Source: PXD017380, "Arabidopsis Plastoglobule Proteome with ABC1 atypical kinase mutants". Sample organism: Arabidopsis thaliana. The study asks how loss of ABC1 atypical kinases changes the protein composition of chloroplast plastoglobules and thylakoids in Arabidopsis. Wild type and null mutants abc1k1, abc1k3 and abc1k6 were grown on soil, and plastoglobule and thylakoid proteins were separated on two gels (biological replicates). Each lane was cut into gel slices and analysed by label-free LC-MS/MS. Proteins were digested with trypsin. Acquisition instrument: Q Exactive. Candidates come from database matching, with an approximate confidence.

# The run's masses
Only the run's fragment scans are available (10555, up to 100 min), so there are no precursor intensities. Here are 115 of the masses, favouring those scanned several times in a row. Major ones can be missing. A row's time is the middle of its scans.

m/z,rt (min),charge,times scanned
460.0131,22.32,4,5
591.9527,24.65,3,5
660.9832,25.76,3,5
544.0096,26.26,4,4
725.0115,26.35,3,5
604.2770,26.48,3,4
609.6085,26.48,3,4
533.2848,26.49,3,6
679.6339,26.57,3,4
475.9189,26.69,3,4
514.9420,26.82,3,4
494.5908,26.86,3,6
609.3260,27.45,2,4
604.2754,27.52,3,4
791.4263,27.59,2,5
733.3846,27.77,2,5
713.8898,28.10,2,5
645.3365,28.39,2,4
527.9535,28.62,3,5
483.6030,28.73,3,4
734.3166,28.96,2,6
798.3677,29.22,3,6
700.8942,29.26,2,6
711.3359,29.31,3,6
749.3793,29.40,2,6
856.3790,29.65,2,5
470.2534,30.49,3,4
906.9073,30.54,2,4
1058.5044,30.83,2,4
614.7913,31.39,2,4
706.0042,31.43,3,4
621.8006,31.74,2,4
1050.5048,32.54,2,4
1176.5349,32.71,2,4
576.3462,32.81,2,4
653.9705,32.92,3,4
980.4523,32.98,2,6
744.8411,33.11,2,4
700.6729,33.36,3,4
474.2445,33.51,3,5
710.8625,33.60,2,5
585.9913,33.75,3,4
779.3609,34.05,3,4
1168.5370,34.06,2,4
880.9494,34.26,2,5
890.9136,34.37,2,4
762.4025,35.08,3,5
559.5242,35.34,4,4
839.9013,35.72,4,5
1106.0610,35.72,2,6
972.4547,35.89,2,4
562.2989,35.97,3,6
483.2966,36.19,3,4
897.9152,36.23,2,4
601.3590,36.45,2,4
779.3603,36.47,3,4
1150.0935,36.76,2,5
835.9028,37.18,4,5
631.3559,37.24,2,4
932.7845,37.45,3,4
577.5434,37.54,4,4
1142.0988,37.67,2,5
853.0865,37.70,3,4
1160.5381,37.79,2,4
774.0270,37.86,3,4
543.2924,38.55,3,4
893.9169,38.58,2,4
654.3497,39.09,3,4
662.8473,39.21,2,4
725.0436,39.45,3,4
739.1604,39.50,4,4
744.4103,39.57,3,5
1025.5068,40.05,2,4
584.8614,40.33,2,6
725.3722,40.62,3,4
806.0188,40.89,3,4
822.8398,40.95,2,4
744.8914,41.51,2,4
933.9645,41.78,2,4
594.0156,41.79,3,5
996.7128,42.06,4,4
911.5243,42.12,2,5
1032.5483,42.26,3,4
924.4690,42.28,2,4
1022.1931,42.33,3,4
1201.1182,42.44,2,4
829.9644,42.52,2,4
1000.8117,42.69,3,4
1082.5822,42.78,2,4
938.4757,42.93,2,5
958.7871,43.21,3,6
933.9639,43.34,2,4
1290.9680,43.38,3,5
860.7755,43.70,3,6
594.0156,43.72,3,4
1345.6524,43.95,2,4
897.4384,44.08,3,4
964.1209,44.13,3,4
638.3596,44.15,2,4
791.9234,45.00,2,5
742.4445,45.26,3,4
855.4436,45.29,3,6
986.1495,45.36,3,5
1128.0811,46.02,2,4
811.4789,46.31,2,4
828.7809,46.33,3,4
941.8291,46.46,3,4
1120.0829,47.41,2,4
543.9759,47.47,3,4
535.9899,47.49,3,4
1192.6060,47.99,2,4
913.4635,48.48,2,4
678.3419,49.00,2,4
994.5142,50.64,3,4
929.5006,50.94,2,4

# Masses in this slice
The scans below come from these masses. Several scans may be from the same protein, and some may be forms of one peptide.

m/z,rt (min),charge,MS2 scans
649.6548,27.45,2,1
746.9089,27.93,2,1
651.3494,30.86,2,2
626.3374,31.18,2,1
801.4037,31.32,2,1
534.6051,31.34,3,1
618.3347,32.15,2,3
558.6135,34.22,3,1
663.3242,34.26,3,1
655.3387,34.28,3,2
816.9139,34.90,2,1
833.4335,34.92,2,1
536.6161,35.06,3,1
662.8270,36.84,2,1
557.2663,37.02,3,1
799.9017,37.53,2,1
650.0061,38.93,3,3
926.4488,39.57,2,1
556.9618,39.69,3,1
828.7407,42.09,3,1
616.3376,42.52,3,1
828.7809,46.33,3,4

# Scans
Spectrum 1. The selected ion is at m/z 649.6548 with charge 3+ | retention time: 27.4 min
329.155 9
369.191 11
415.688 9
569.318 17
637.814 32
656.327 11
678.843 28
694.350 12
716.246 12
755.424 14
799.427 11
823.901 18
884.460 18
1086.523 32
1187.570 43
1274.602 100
Likeliest peptide: AAASSATISTDSESVSLGHR
Reliability: 90%
From: Cysteine desulfurase 1, chloroplastic (NFS2, Q93WX6)
What each peak is:
* 569.318 = y5
* 637.814 = y12++
* 694.350 = y13++
* 755.424 = y7
* 823.901 = y16++
* 884.460 = y8
* 1086.523 = y10
* 1187.570 = y11
* 1274.602 = y12

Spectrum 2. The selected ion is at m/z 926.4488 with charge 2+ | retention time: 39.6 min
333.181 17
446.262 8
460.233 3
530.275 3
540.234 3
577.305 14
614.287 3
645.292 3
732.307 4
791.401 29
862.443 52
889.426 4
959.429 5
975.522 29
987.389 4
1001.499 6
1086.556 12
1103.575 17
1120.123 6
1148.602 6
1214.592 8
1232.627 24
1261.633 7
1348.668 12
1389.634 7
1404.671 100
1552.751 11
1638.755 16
Likeliest peptide: VNSFGDEQLAVDMLADK
Reliability: 99%
From: Sedoheptulose-1,7-bisphosphatase, chloroplastic (At3g55800, P46283)
What each peak is:
* 333.181 = y3
* 446.262 = y4
* 577.305 = y5
* 791.401 = y7
* 862.443 = y8
* 975.522 = y9
* 1086.556 = y10-NH3
* 1103.575 = y10
* 1232.627 = y11
* 1404.671 = y13
* 1638.755 = y15

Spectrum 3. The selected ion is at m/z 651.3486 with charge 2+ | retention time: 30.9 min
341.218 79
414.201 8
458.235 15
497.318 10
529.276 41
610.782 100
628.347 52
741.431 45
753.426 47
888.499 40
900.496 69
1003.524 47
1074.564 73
Likeliest peptide: LNADFLVASSHK
Reliability: 99%
From: Cysteine desulfurase 1, chloroplastic (NFS2, Q93WX6)
What each peak is:
* 414.201 = b4
* 458.235 = y4
* 529.276 = y5
* 628.347 = y6
* 741.431 = y7
* 888.499 = y8
* 1003.524 = y9
* 1074.564 = y10

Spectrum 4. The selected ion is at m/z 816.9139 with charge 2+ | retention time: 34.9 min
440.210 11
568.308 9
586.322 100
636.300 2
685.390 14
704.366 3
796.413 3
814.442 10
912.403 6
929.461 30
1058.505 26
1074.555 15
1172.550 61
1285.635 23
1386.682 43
Likeliest peptide: FVTLNEDEVPDINK
Reliability: 99%
From: Cysteine desulfurase 1, chloroplastic (NFS2, Q93WX6)
What each peak is:
* 568.308 = y5-H2O
* 586.322 = y5
* 685.390 = y6
* 704.366 = b6
* 814.442 = y7
* 929.461 = y8
* 1058.505 = y9
* 1172.550 = y10
* 1285.635 = y11
* 1386.682 = y12

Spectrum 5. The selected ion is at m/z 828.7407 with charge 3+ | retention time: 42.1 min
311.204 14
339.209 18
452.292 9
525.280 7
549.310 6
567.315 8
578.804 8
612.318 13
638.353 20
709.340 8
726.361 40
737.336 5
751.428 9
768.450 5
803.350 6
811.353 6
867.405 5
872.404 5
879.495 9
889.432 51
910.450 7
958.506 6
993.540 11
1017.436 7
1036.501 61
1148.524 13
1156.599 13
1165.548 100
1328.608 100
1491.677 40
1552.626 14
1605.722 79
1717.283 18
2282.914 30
Likeliest peptide: PAAVLDALQNYYEFYNSNVHR
Reliability: 99%
From: Cysteine desulfurase 1, chloroplastic (NFS2, Q93WX6)
What each peak is:
* 339.209 = b4
* 452.292 = b5
* 525.280 = y4
* 549.310 = b6-H2O
* 567.315 = b6
* 612.318 = y5
* 638.353 = b7
* 709.340 = y6-NH3
* 726.361 = y6
* 737.336 = y11-H2O++
* 751.428 = b8
* 803.350 = y12++
* 872.404 = y7-NH3
* 879.495 = b9
* 889.432 = y7
* 993.540 = b10
* 1036.501 = y8
* 1148.524 = y9-NH3
* 1156.599 = b11
* 1165.548 = y9
* 1328.608 = y10
* 1491.677 = y11
* 1605.722 = y12

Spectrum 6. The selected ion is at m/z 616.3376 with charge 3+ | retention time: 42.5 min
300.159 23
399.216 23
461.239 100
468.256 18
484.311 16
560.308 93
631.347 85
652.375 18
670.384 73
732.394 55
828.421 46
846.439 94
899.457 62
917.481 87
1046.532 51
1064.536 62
Likeliest peptide: IASLVADIFANTAVAENK
Reliability: 99%
From: Protein PLASTID TRANSCRIPTIONALLY ACTIVE 16, chloroplastic (PTAC16, Q9STF2)
What each peak is:
* 300.159 = internal-ADI
* 461.239 = y4
* 560.308 = y5
* 631.347 = y6
* 652.375 = b7-H2O
* 670.384 = b7
* 732.394 = y7
* 828.421 = y8-H2O
* 846.439 = y8
* 899.457 = y9-H2O
* 917.481 = y9
* 1046.532 = y10-H2O
* 1064.536 = y10

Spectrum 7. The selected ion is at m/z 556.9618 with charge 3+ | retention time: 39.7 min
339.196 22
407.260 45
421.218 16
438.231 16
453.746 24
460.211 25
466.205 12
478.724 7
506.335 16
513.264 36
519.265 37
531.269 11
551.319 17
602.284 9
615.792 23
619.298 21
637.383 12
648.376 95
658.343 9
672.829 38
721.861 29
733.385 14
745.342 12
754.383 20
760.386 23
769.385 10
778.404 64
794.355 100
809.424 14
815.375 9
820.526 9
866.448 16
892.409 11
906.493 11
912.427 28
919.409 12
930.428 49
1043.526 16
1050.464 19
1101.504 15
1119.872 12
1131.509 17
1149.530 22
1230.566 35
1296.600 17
Likeliest peptide: unidentified

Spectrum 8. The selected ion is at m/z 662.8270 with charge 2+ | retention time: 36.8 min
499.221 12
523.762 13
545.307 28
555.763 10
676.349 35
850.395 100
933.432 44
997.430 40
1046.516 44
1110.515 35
Likeliest peptide: TLLM(+15.99)C(+71.04)MGEALR
Reliability: 90%
From: Sedoheptulose-1,7-bisphosphatase, chloroplastic (At3g55800, P46283)
What each peak is:
* 499.221 = y8++
* 523.762 = y9-CH4SO++
* 545.307 = y5
* 555.763 = y9++
* 676.349 = y6
* 850.395 = y7
* 933.432 = y8-CH4SO
* 997.430 = y8
* 1046.516 = y9-CH4SO
* 1110.515 = y9

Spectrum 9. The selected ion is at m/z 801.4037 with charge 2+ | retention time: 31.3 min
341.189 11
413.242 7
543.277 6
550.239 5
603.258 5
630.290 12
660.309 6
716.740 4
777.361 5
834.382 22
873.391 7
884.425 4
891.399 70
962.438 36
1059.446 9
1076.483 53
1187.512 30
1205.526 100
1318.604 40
Likeliest peptide: GLLIENAGGFSSDGHK
Reliability: 99%
From: Sedoheptulose-1,7-bisphosphatase, chloroplastic (At3g55800, P46283)
What each peak is:
* 341.189 = y3
* 603.258 = y12++
* 630.290 = y6
* 777.361 = y7
* 834.382 = y8
* 873.391 = y9-H2O
* 891.399 = y9
* 962.438 = y10
* 1059.446 = y11-NH3
* 1076.483 = y11
* 1187.512 = y12-H2O
* 1205.526 = y12
* 1318.604 = y13

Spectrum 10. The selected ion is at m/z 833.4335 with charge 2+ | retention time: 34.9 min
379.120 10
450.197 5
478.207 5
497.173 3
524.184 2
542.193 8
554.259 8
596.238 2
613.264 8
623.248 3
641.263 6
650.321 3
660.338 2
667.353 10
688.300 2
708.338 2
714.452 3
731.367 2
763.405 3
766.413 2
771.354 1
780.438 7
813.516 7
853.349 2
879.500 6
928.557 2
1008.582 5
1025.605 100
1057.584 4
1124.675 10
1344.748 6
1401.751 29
Likeliest peptide: YTGGM(+31.99)VPDVNQIIVK
Reliability: 40%
From: Sedoheptulose-1,7-bisphosphatase, chloroplastic (At3g55800, P46283), if the peptide is right
What each peak is:
* 524.184 = b5-H2O
* 542.193 = b5
* 554.259 = internal-PDVNQ
* 623.248 = b6-H2O
* 641.263 = b6
* 714.452 = y6
* 813.516 = y7
* 853.349 = b8
* 928.557 = y8
* 1008.582 = y9-NH3
* 1025.605 = y9
* 1124.675 = y10
* 1344.748 = y12
* 1401.751 = y13

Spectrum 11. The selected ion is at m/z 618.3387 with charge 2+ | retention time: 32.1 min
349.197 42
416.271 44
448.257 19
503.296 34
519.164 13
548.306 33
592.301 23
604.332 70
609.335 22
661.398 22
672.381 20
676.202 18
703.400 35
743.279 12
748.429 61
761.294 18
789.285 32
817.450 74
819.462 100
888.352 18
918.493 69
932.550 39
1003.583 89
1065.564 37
Likeliest peptide: GIFTNVTSPTAK
Reliability: 90%
From: Sedoheptulose-1,7-bisphosphatase, chloroplastic (At3g55800, P46283)
What each peak is:
* 604.332 = y6
* 609.335 = prec-H2O++
* 703.400 = y7
* 817.450 = y8
* 918.493 = y9
* 1065.564 = y10

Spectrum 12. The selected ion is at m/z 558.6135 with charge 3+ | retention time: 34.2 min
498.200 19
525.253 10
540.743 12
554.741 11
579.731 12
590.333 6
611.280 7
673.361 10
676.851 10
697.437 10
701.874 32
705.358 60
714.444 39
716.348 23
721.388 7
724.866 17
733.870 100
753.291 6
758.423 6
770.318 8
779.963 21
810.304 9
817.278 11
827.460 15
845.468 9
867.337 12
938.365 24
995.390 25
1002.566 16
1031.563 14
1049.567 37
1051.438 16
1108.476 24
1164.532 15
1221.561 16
Likeliest peptide: YTGGM(+15.99)VPDVNQIIVK with an aluminium ion in place of three protons (+23.958 Da); the site is not settled
Reliability: 40%
From: Sedoheptulose-1,7-bisphosphatase, chloroplastic (At3g55800, P46283), if the peptide is right
What each peak is:
* 673.361 = y13-CH4SO++
* 676.851 = y12++
* 697.437 = y6-NH3
* 705.358 = y13++
* 714.444 = y6
* 1031.563 = y9-H2O
* 1049.567 = y9

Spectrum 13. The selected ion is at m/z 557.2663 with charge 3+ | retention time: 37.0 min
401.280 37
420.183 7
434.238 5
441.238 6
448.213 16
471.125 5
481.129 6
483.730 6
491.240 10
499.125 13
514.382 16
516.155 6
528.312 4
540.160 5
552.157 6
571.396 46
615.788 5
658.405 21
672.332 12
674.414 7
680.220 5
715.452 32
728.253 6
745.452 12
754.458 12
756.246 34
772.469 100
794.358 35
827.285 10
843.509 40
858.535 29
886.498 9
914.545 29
Likeliest peptide: SEEEAWAAGGSGILLR + an aluminium ion in place of three protons (+23.958 Da) (site open)
Reliability: 40%
From: Photosystem II stability/assembly factor HCF136, chloroplastic (HCF136, O82660), if the peptide is right
What each peak is:
* 434.238 = y13+++
* 499.125 = b4
* 552.157 = b5-H2O
* 571.396 = y5
* 715.452 = y7
* 728.253 = a6
* 754.458 = y8-H2O
* 756.246 = b6
* 772.469 = y8
* 827.285 = b7
* 843.509 = y9
* 914.545 = y10

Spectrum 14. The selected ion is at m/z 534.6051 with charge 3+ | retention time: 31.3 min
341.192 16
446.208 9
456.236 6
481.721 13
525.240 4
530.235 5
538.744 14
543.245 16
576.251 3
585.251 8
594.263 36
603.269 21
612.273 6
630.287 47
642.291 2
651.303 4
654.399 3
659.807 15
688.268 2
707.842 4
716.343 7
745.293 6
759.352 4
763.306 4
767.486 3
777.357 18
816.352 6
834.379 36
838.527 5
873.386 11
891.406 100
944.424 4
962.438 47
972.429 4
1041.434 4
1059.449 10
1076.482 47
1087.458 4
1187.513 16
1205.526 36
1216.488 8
Same neutral mass as scan 9, at another charge and at about the same time. Recurring here: that scan's y6, y7, y8, y9, y10, y11, y12 and y12++.
Likeliest peptide: GLLIENAGGFSSDGHK
Reliability: 99%
From: Sedoheptulose-1,7-bisphosphatase, chloroplastic (At3g55800, P46283)
What each peak is:
* 341.192 = y3
* 446.208 = y9++
* 481.721 = y10++
* 525.240 = y5-H2O
* 530.235 = y11-NH3++
* 538.744 = y11++
* 594.263 = y12-H2O++
* 603.269 = y12++
* 612.273 = y6-H2O
* 630.287 = y6
* 651.303 = y13-NH3++
* 659.807 = y13++
* 707.842 = y14-NH3++
* 716.343 = y14++
* 759.352 = y7-H2O
* 777.357 = y7
* 834.379 = y8
* 873.386 = y9-H2O
* 891.406 = y9
* 944.424 = y10-H2O
* 962.438 = y10
* 1059.449 = y11-NH3
* 1076.482 = y11
* 1187.513 = y12-H2O
* 1205.526 = y12

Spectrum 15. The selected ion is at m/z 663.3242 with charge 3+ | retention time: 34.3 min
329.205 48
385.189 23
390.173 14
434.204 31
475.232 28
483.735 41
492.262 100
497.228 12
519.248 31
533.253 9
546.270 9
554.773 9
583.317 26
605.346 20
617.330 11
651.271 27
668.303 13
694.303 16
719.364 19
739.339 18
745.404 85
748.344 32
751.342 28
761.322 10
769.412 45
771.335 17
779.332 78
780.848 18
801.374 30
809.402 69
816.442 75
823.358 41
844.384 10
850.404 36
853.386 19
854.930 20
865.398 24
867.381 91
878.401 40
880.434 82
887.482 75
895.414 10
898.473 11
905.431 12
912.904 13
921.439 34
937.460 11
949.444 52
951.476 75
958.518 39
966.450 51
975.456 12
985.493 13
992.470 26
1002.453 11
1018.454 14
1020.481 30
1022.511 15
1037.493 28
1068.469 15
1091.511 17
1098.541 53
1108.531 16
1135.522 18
Likeliest peptide: LTGITGGDQVAAAM(+15.99)GIYGPR with an aluminium ion in place of three protons (+23.958 Da) (unlocalised)
Reliability: 40%
From: Sedoheptulose-1,7-bisphosphatase, chloroplastic (At3g55800, P46283), if the peptide is right
What each peak is:
* 475.232 = y4-NH3
* 492.262 = y4
* 605.346 = y5
* 745.404 = y7-CH4SO
* 809.402 = y7
* 816.442 = y8-CH4SO
* 850.404 = y17-NH3++
* 867.381 = b9
* 878.401 = y18-H2O++
* 880.434 = y8
* 887.482 = y9-CH4SO
* 951.476 = y9
* 958.518 = y10-CH4SO
* 966.450 = b10
* 1022.511 = y10
* 1037.493 = b11
* 1091.511 = b12-NH3
* 1108.531 = b12

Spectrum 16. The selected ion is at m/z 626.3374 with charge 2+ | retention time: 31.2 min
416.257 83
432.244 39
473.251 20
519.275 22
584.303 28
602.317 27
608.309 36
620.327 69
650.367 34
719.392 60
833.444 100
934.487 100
Against scan 11, the neutral mass is about 16.00 Da heavier. Moved by the same mass: scan 11's y6 to 620.327, y7 to 719.392, y8 to 833.444, y9 to 934.487.
Likeliest peptide: GIFTNVTSP(+15.99)TAK
Reliability: 70%
From: Sedoheptulose-1,7-bisphosphatase, chloroplastic (At3g55800, P46283), if the peptide is right
What each peak is:
* 432.244 = y4
* 519.275 = y5
* 602.317 = y6-H2O
* 620.327 = y6
* 719.392 = y7
* 833.444 = y8
* 934.487 = y9

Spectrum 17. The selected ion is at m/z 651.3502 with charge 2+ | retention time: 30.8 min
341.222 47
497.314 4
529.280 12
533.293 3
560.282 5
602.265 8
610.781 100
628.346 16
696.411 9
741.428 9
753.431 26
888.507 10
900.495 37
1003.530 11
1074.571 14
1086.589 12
The same precursor as scan 3 and at about the same time. Recurring here: scan 3's y5, y6, y7, y8, y9 and y10.
Likeliest peptide: LNADFLVASSHK
Reliability: 99%
From: Cysteine desulfurase 1, chloroplastic (NFS2, Q93WX6)
What each peak is:
* 529.280 = y5
* 628.346 = y6
* 741.428 = y7
* 888.507 = y8
* 1003.530 = y9
* 1074.571 = y10

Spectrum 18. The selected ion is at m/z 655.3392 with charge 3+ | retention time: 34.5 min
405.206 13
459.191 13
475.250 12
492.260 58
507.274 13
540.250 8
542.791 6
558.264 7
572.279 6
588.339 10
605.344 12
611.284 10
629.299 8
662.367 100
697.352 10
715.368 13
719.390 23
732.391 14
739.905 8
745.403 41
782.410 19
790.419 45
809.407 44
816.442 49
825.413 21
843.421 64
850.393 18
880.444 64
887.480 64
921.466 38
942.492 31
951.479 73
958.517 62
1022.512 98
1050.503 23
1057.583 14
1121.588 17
Likeliest peptide: LTGITGGDQVAAAM(+15.99)GIYGPR
Reliability: 90%
From: Sedoheptulose-1,7-bisphosphatase, chloroplastic (At3g55800, P46283)
What each peak is:
* 405.206 = y7++
* 492.260 = y4
* 605.344 = y5
* 662.367 = y6
* 697.352 = b8-H2O
* 715.368 = b8
* 745.403 = y7-CH4SO
* 809.407 = y7
* 816.442 = y8-CH4SO
* 825.413 = b9-H2O
* 843.421 = b9
* 880.444 = y8
* 887.480 = y9-CH4SO
* 942.492 = b10
* 951.479 = y9
* 958.517 = y10-CH4SO
* 1022.512 = y10
* 1057.583 = y11-CH4SO
* 1121.588 = y11

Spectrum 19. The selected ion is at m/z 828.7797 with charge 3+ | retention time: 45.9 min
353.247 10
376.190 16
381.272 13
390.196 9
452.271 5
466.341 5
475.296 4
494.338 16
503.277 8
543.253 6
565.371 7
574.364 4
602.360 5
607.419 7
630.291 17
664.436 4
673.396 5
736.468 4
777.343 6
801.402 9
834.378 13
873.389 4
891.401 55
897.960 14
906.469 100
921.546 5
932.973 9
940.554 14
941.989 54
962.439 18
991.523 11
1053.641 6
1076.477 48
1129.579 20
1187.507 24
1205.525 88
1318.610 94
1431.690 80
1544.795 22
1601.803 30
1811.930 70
Compared with scan 14, the neutral mass is about 882.52 Da heavier. Recurring here: scan 14's y6, y8, y9, y10, y11 and y12.
Likeliest peptide: LLFEVAPLGLLIENAGGFSSDGHK
Reliability: 99%
From: Sedoheptulose-1,7-bisphosphatase, chloroplastic (At3g55800, P46283)
What each peak is:
* 376.190 = internal-FEV
* 494.338 = internal-PLGLL
* 543.253 = y5
* 574.364 = a5
* 602.360 = b5
* 607.419 = internal-PLGLLI
* 630.291 = y6
* 673.396 = b6
* 801.402 = y16++
* 834.378 = y8
* 873.389 = y9-H2O
* 891.401 = y9
* 897.960 = y18-NH3++
* 906.469 = y18++
* 932.973 = y19-H2O++
* 940.554 = b9
* 941.989 = y19++
* 962.439 = y10
* 991.523 = y20++
* 1053.641 = b10
* 1076.477 = y11
* 1129.579 = y22++
* 1187.507 = y12-H2O
* 1205.525 = y12
* 1318.610 = y13
* 1431.690 = y14
* 1544.795 = y15
* 1601.803 = y16
* 1811.930 = y18

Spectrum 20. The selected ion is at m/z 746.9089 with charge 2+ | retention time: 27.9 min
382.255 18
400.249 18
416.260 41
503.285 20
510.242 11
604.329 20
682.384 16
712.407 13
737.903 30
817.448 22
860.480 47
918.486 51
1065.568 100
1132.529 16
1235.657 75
Relative to scan 11, the neutral mass is about 257.14 Da heavier. The peaks in common include that scan's y6, y8, y9 and y10.
Likeliest peptide: EKGIFTNVTSPTAK
Reliability: 99%
From: Sedoheptulose-1,7-bisphosphatase, chloroplastic (At3g55800, P46283)
What each peak is:
* 503.285 = y5
* 604.329 = y6
* 682.384 = y13++
* 737.903 = prec-H2O++
* 817.448 = y8
* 918.486 = y9
* 1065.568 = y10
* 1235.657 = y12

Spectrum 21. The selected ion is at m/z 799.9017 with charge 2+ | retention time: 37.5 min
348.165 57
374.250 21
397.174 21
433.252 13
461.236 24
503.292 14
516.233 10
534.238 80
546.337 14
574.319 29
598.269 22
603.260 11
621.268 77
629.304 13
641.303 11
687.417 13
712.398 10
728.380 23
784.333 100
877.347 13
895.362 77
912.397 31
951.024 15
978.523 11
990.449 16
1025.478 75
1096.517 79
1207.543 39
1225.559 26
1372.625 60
Likeliest peptide: LLFEALQYSHVC(+47.98)K
Reliability: 85%
From: Sedoheptulose-1,7-bisphosphatase, chloroplastic (At3g55800, P46283)
What each peak is:
* 374.250 = b3
* 397.174 = y3
* 503.292 = b4
* 534.238 = y4
* 574.319 = b5
* 603.260 = y5-H2O
* 621.268 = y5
* 687.417 = b6
* 784.333 = y6
* 895.362 = y7-NH3
* 912.397 = y7
* 978.523 = b8
* 1025.478 = y8
* 1096.517 = y9
* 1207.543 = y10-H2O
* 1225.559 = y10
* 1372.625 = y11

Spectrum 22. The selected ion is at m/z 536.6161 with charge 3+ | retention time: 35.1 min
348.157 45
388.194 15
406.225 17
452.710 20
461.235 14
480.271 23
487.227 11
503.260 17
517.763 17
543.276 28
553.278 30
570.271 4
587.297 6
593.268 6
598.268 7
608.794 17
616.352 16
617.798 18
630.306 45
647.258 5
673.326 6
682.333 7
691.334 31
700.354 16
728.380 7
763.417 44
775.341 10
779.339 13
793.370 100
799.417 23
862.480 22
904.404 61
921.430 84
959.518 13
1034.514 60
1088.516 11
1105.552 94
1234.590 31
Against scan 21, this peptide measures about 9.04 Da heavier. Moved by the same mass: scan 21's y4 to 543.276, y5 to 630.306, y6 to 793.370, y7 to 921.430, y8 to 1034.514.
Likeliest peptide: LLFEALQYSHVC(+57.02)K
Reliability: 99%
From: Sedoheptulose-1,7-bisphosphatase, chloroplastic (At3g55800, P46283)
What each peak is:
* 348.157 = internal-FEA
* 452.710 = y7-NH3++
* 517.763 = y8++
* 543.276 = y4
* 553.278 = y9++
* 608.794 = y10-H2O++
* 617.798 = y10++
* 630.306 = y5
* 682.333 = y11-H2O++
* 691.334 = y11++
* 793.370 = y6
* 904.404 = y7-NH3
* 921.430 = y7
* 1034.514 = y8
* 1088.516 = y9-NH3
* 1105.552 = y9
* 1234.590 = y10

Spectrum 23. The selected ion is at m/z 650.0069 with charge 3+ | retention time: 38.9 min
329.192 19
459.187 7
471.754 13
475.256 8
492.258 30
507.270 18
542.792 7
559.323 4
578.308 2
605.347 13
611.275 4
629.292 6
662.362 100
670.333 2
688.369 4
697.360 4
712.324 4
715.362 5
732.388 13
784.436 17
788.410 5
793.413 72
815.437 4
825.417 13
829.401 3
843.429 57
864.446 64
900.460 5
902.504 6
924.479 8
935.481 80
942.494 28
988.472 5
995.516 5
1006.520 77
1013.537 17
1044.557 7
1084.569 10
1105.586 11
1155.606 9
Compared with scan 18, this peptide measures about 16.00 Da lighter. The peaks in common include scan 18's b8, b9, b10, y4, y5 and y6. Shifted by that mass: scan 18's y7 to 793.413, y8 to 864.446, y9 to 935.481, y10 to 1006.520, y11 to 1105.586.
Likeliest peptide: LTGITGGDQVAAAMGIYGPR
Reliability: 99%
From: Sedoheptulose-1,7-bisphosphatase, chloroplastic (At3g55800, P46283)
What each peak is:
* 329.192 = y3
* 492.258 = y4
* 605.347 = y5
* 662.362 = y6
* 697.360 = b8-H2O
* 715.362 = b8
* 793.413 = y7
* 825.417 = b9-H2O
* 843.429 = b9
* 864.446 = y8
* 924.479 = b10-H2O
* 935.481 = y9
* 942.494 = b10
* 995.516 = b11-H2O
* 1006.520 = y10
* 1013.537 = b11
* 1084.569 = b12
* 1105.586 = y11
* 1155.606 = b13
Likely interfering peptide: FHSLVGFLPYPQLSPSR, 3+, precursor 649.02. Ions: y5 559.323, y7 784.436, b7 788.410, y9 1044.557

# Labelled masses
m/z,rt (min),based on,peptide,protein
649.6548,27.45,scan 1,AAASSATISTDSESVSLGHR,NFS2
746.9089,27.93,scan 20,EKGIFTNVTSPTAK,At3g55800
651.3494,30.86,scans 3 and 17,LNADFLVASSHK,NFS2
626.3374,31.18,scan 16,GIFTNVTSP(+15.99)TAK (uncertain),"At3g55800, if the peptide is right"
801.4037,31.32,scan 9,GLLIENAGGFSSDGHK,At3g55800
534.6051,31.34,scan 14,GLLIENAGGFSSDGHK,At3g55800
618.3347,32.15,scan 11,GIFTNVTSPTAK,At3g55800
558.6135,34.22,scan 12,YTGGM(+15.99)VPDVNQIIVK with an aluminium ion in place of three protons (+23.958 Da); the site is not settled (only a guess),"At3g55800, if the peptide is right"
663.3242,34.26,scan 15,"LTGITGGDQVAAAM(+15.99)GIYGPR plus an aluminium ion in place of three protons (+23.958 Da), site not determined (only a guess)","At3g55800, if the peptide is right"
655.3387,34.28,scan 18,LTGITGGDQVAAAM(+15.99)GIYGPR,At3g55800
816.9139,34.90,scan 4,FVTLNEDEVPDINK,NFS2
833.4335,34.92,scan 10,YTGGM(+31.99)VPDVNQIIVK (only a guess),"At3g55800, if the peptide is right"
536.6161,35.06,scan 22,LLFEALQYSHVC(+57.02)K,At3g55800
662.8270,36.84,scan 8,TLLM(+15.99)C(+71.04)MGEALR,At3g55800
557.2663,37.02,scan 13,SEEEAWAAGGSGILLR with an aluminium ion in place of three protons (+23.958 Da) (unlocalised) (only a guess),"HCF136, if the peptide is right"
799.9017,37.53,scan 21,LLFEALQYSHVC(+47.98)K,At3g55800
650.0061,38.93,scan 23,LTGITGGDQVAAAMGIYGPR,At3g55800
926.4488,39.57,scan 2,VNSFGDEQLAVDMLADK,At3g55800
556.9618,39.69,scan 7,not assigned,-
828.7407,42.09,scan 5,PAAVLDALQNYYEFYNSNVHR,NFS2
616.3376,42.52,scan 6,IASLVADIFANTAVAENK,PTAC16
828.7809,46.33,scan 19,LLFEVAPLGLLIENAGGFSSDGHK,At3g55800

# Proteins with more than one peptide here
- Scans 1, 3, 4, 5 and 17: 4 peptides of Cysteine desulfurase 1, chloroplastic (NFS2, Q93WX6). These scans cover residues 37-56, 85-105, 192-205 and 264-275 of its 463 residues.
- Scans 2, 8, 9, 11, 14, 18, 19, 20, 21, 22 and 23: 8 peptides of Sedoheptulose-1,7-bisphosphatase, chloroplastic (At3g55800, P46283). These scans cover residues 95-105, 122-151, 203-222, 306-319 and 324-347 of its 393 residues. Scans 10, 12, 15 and 16 may belong here too.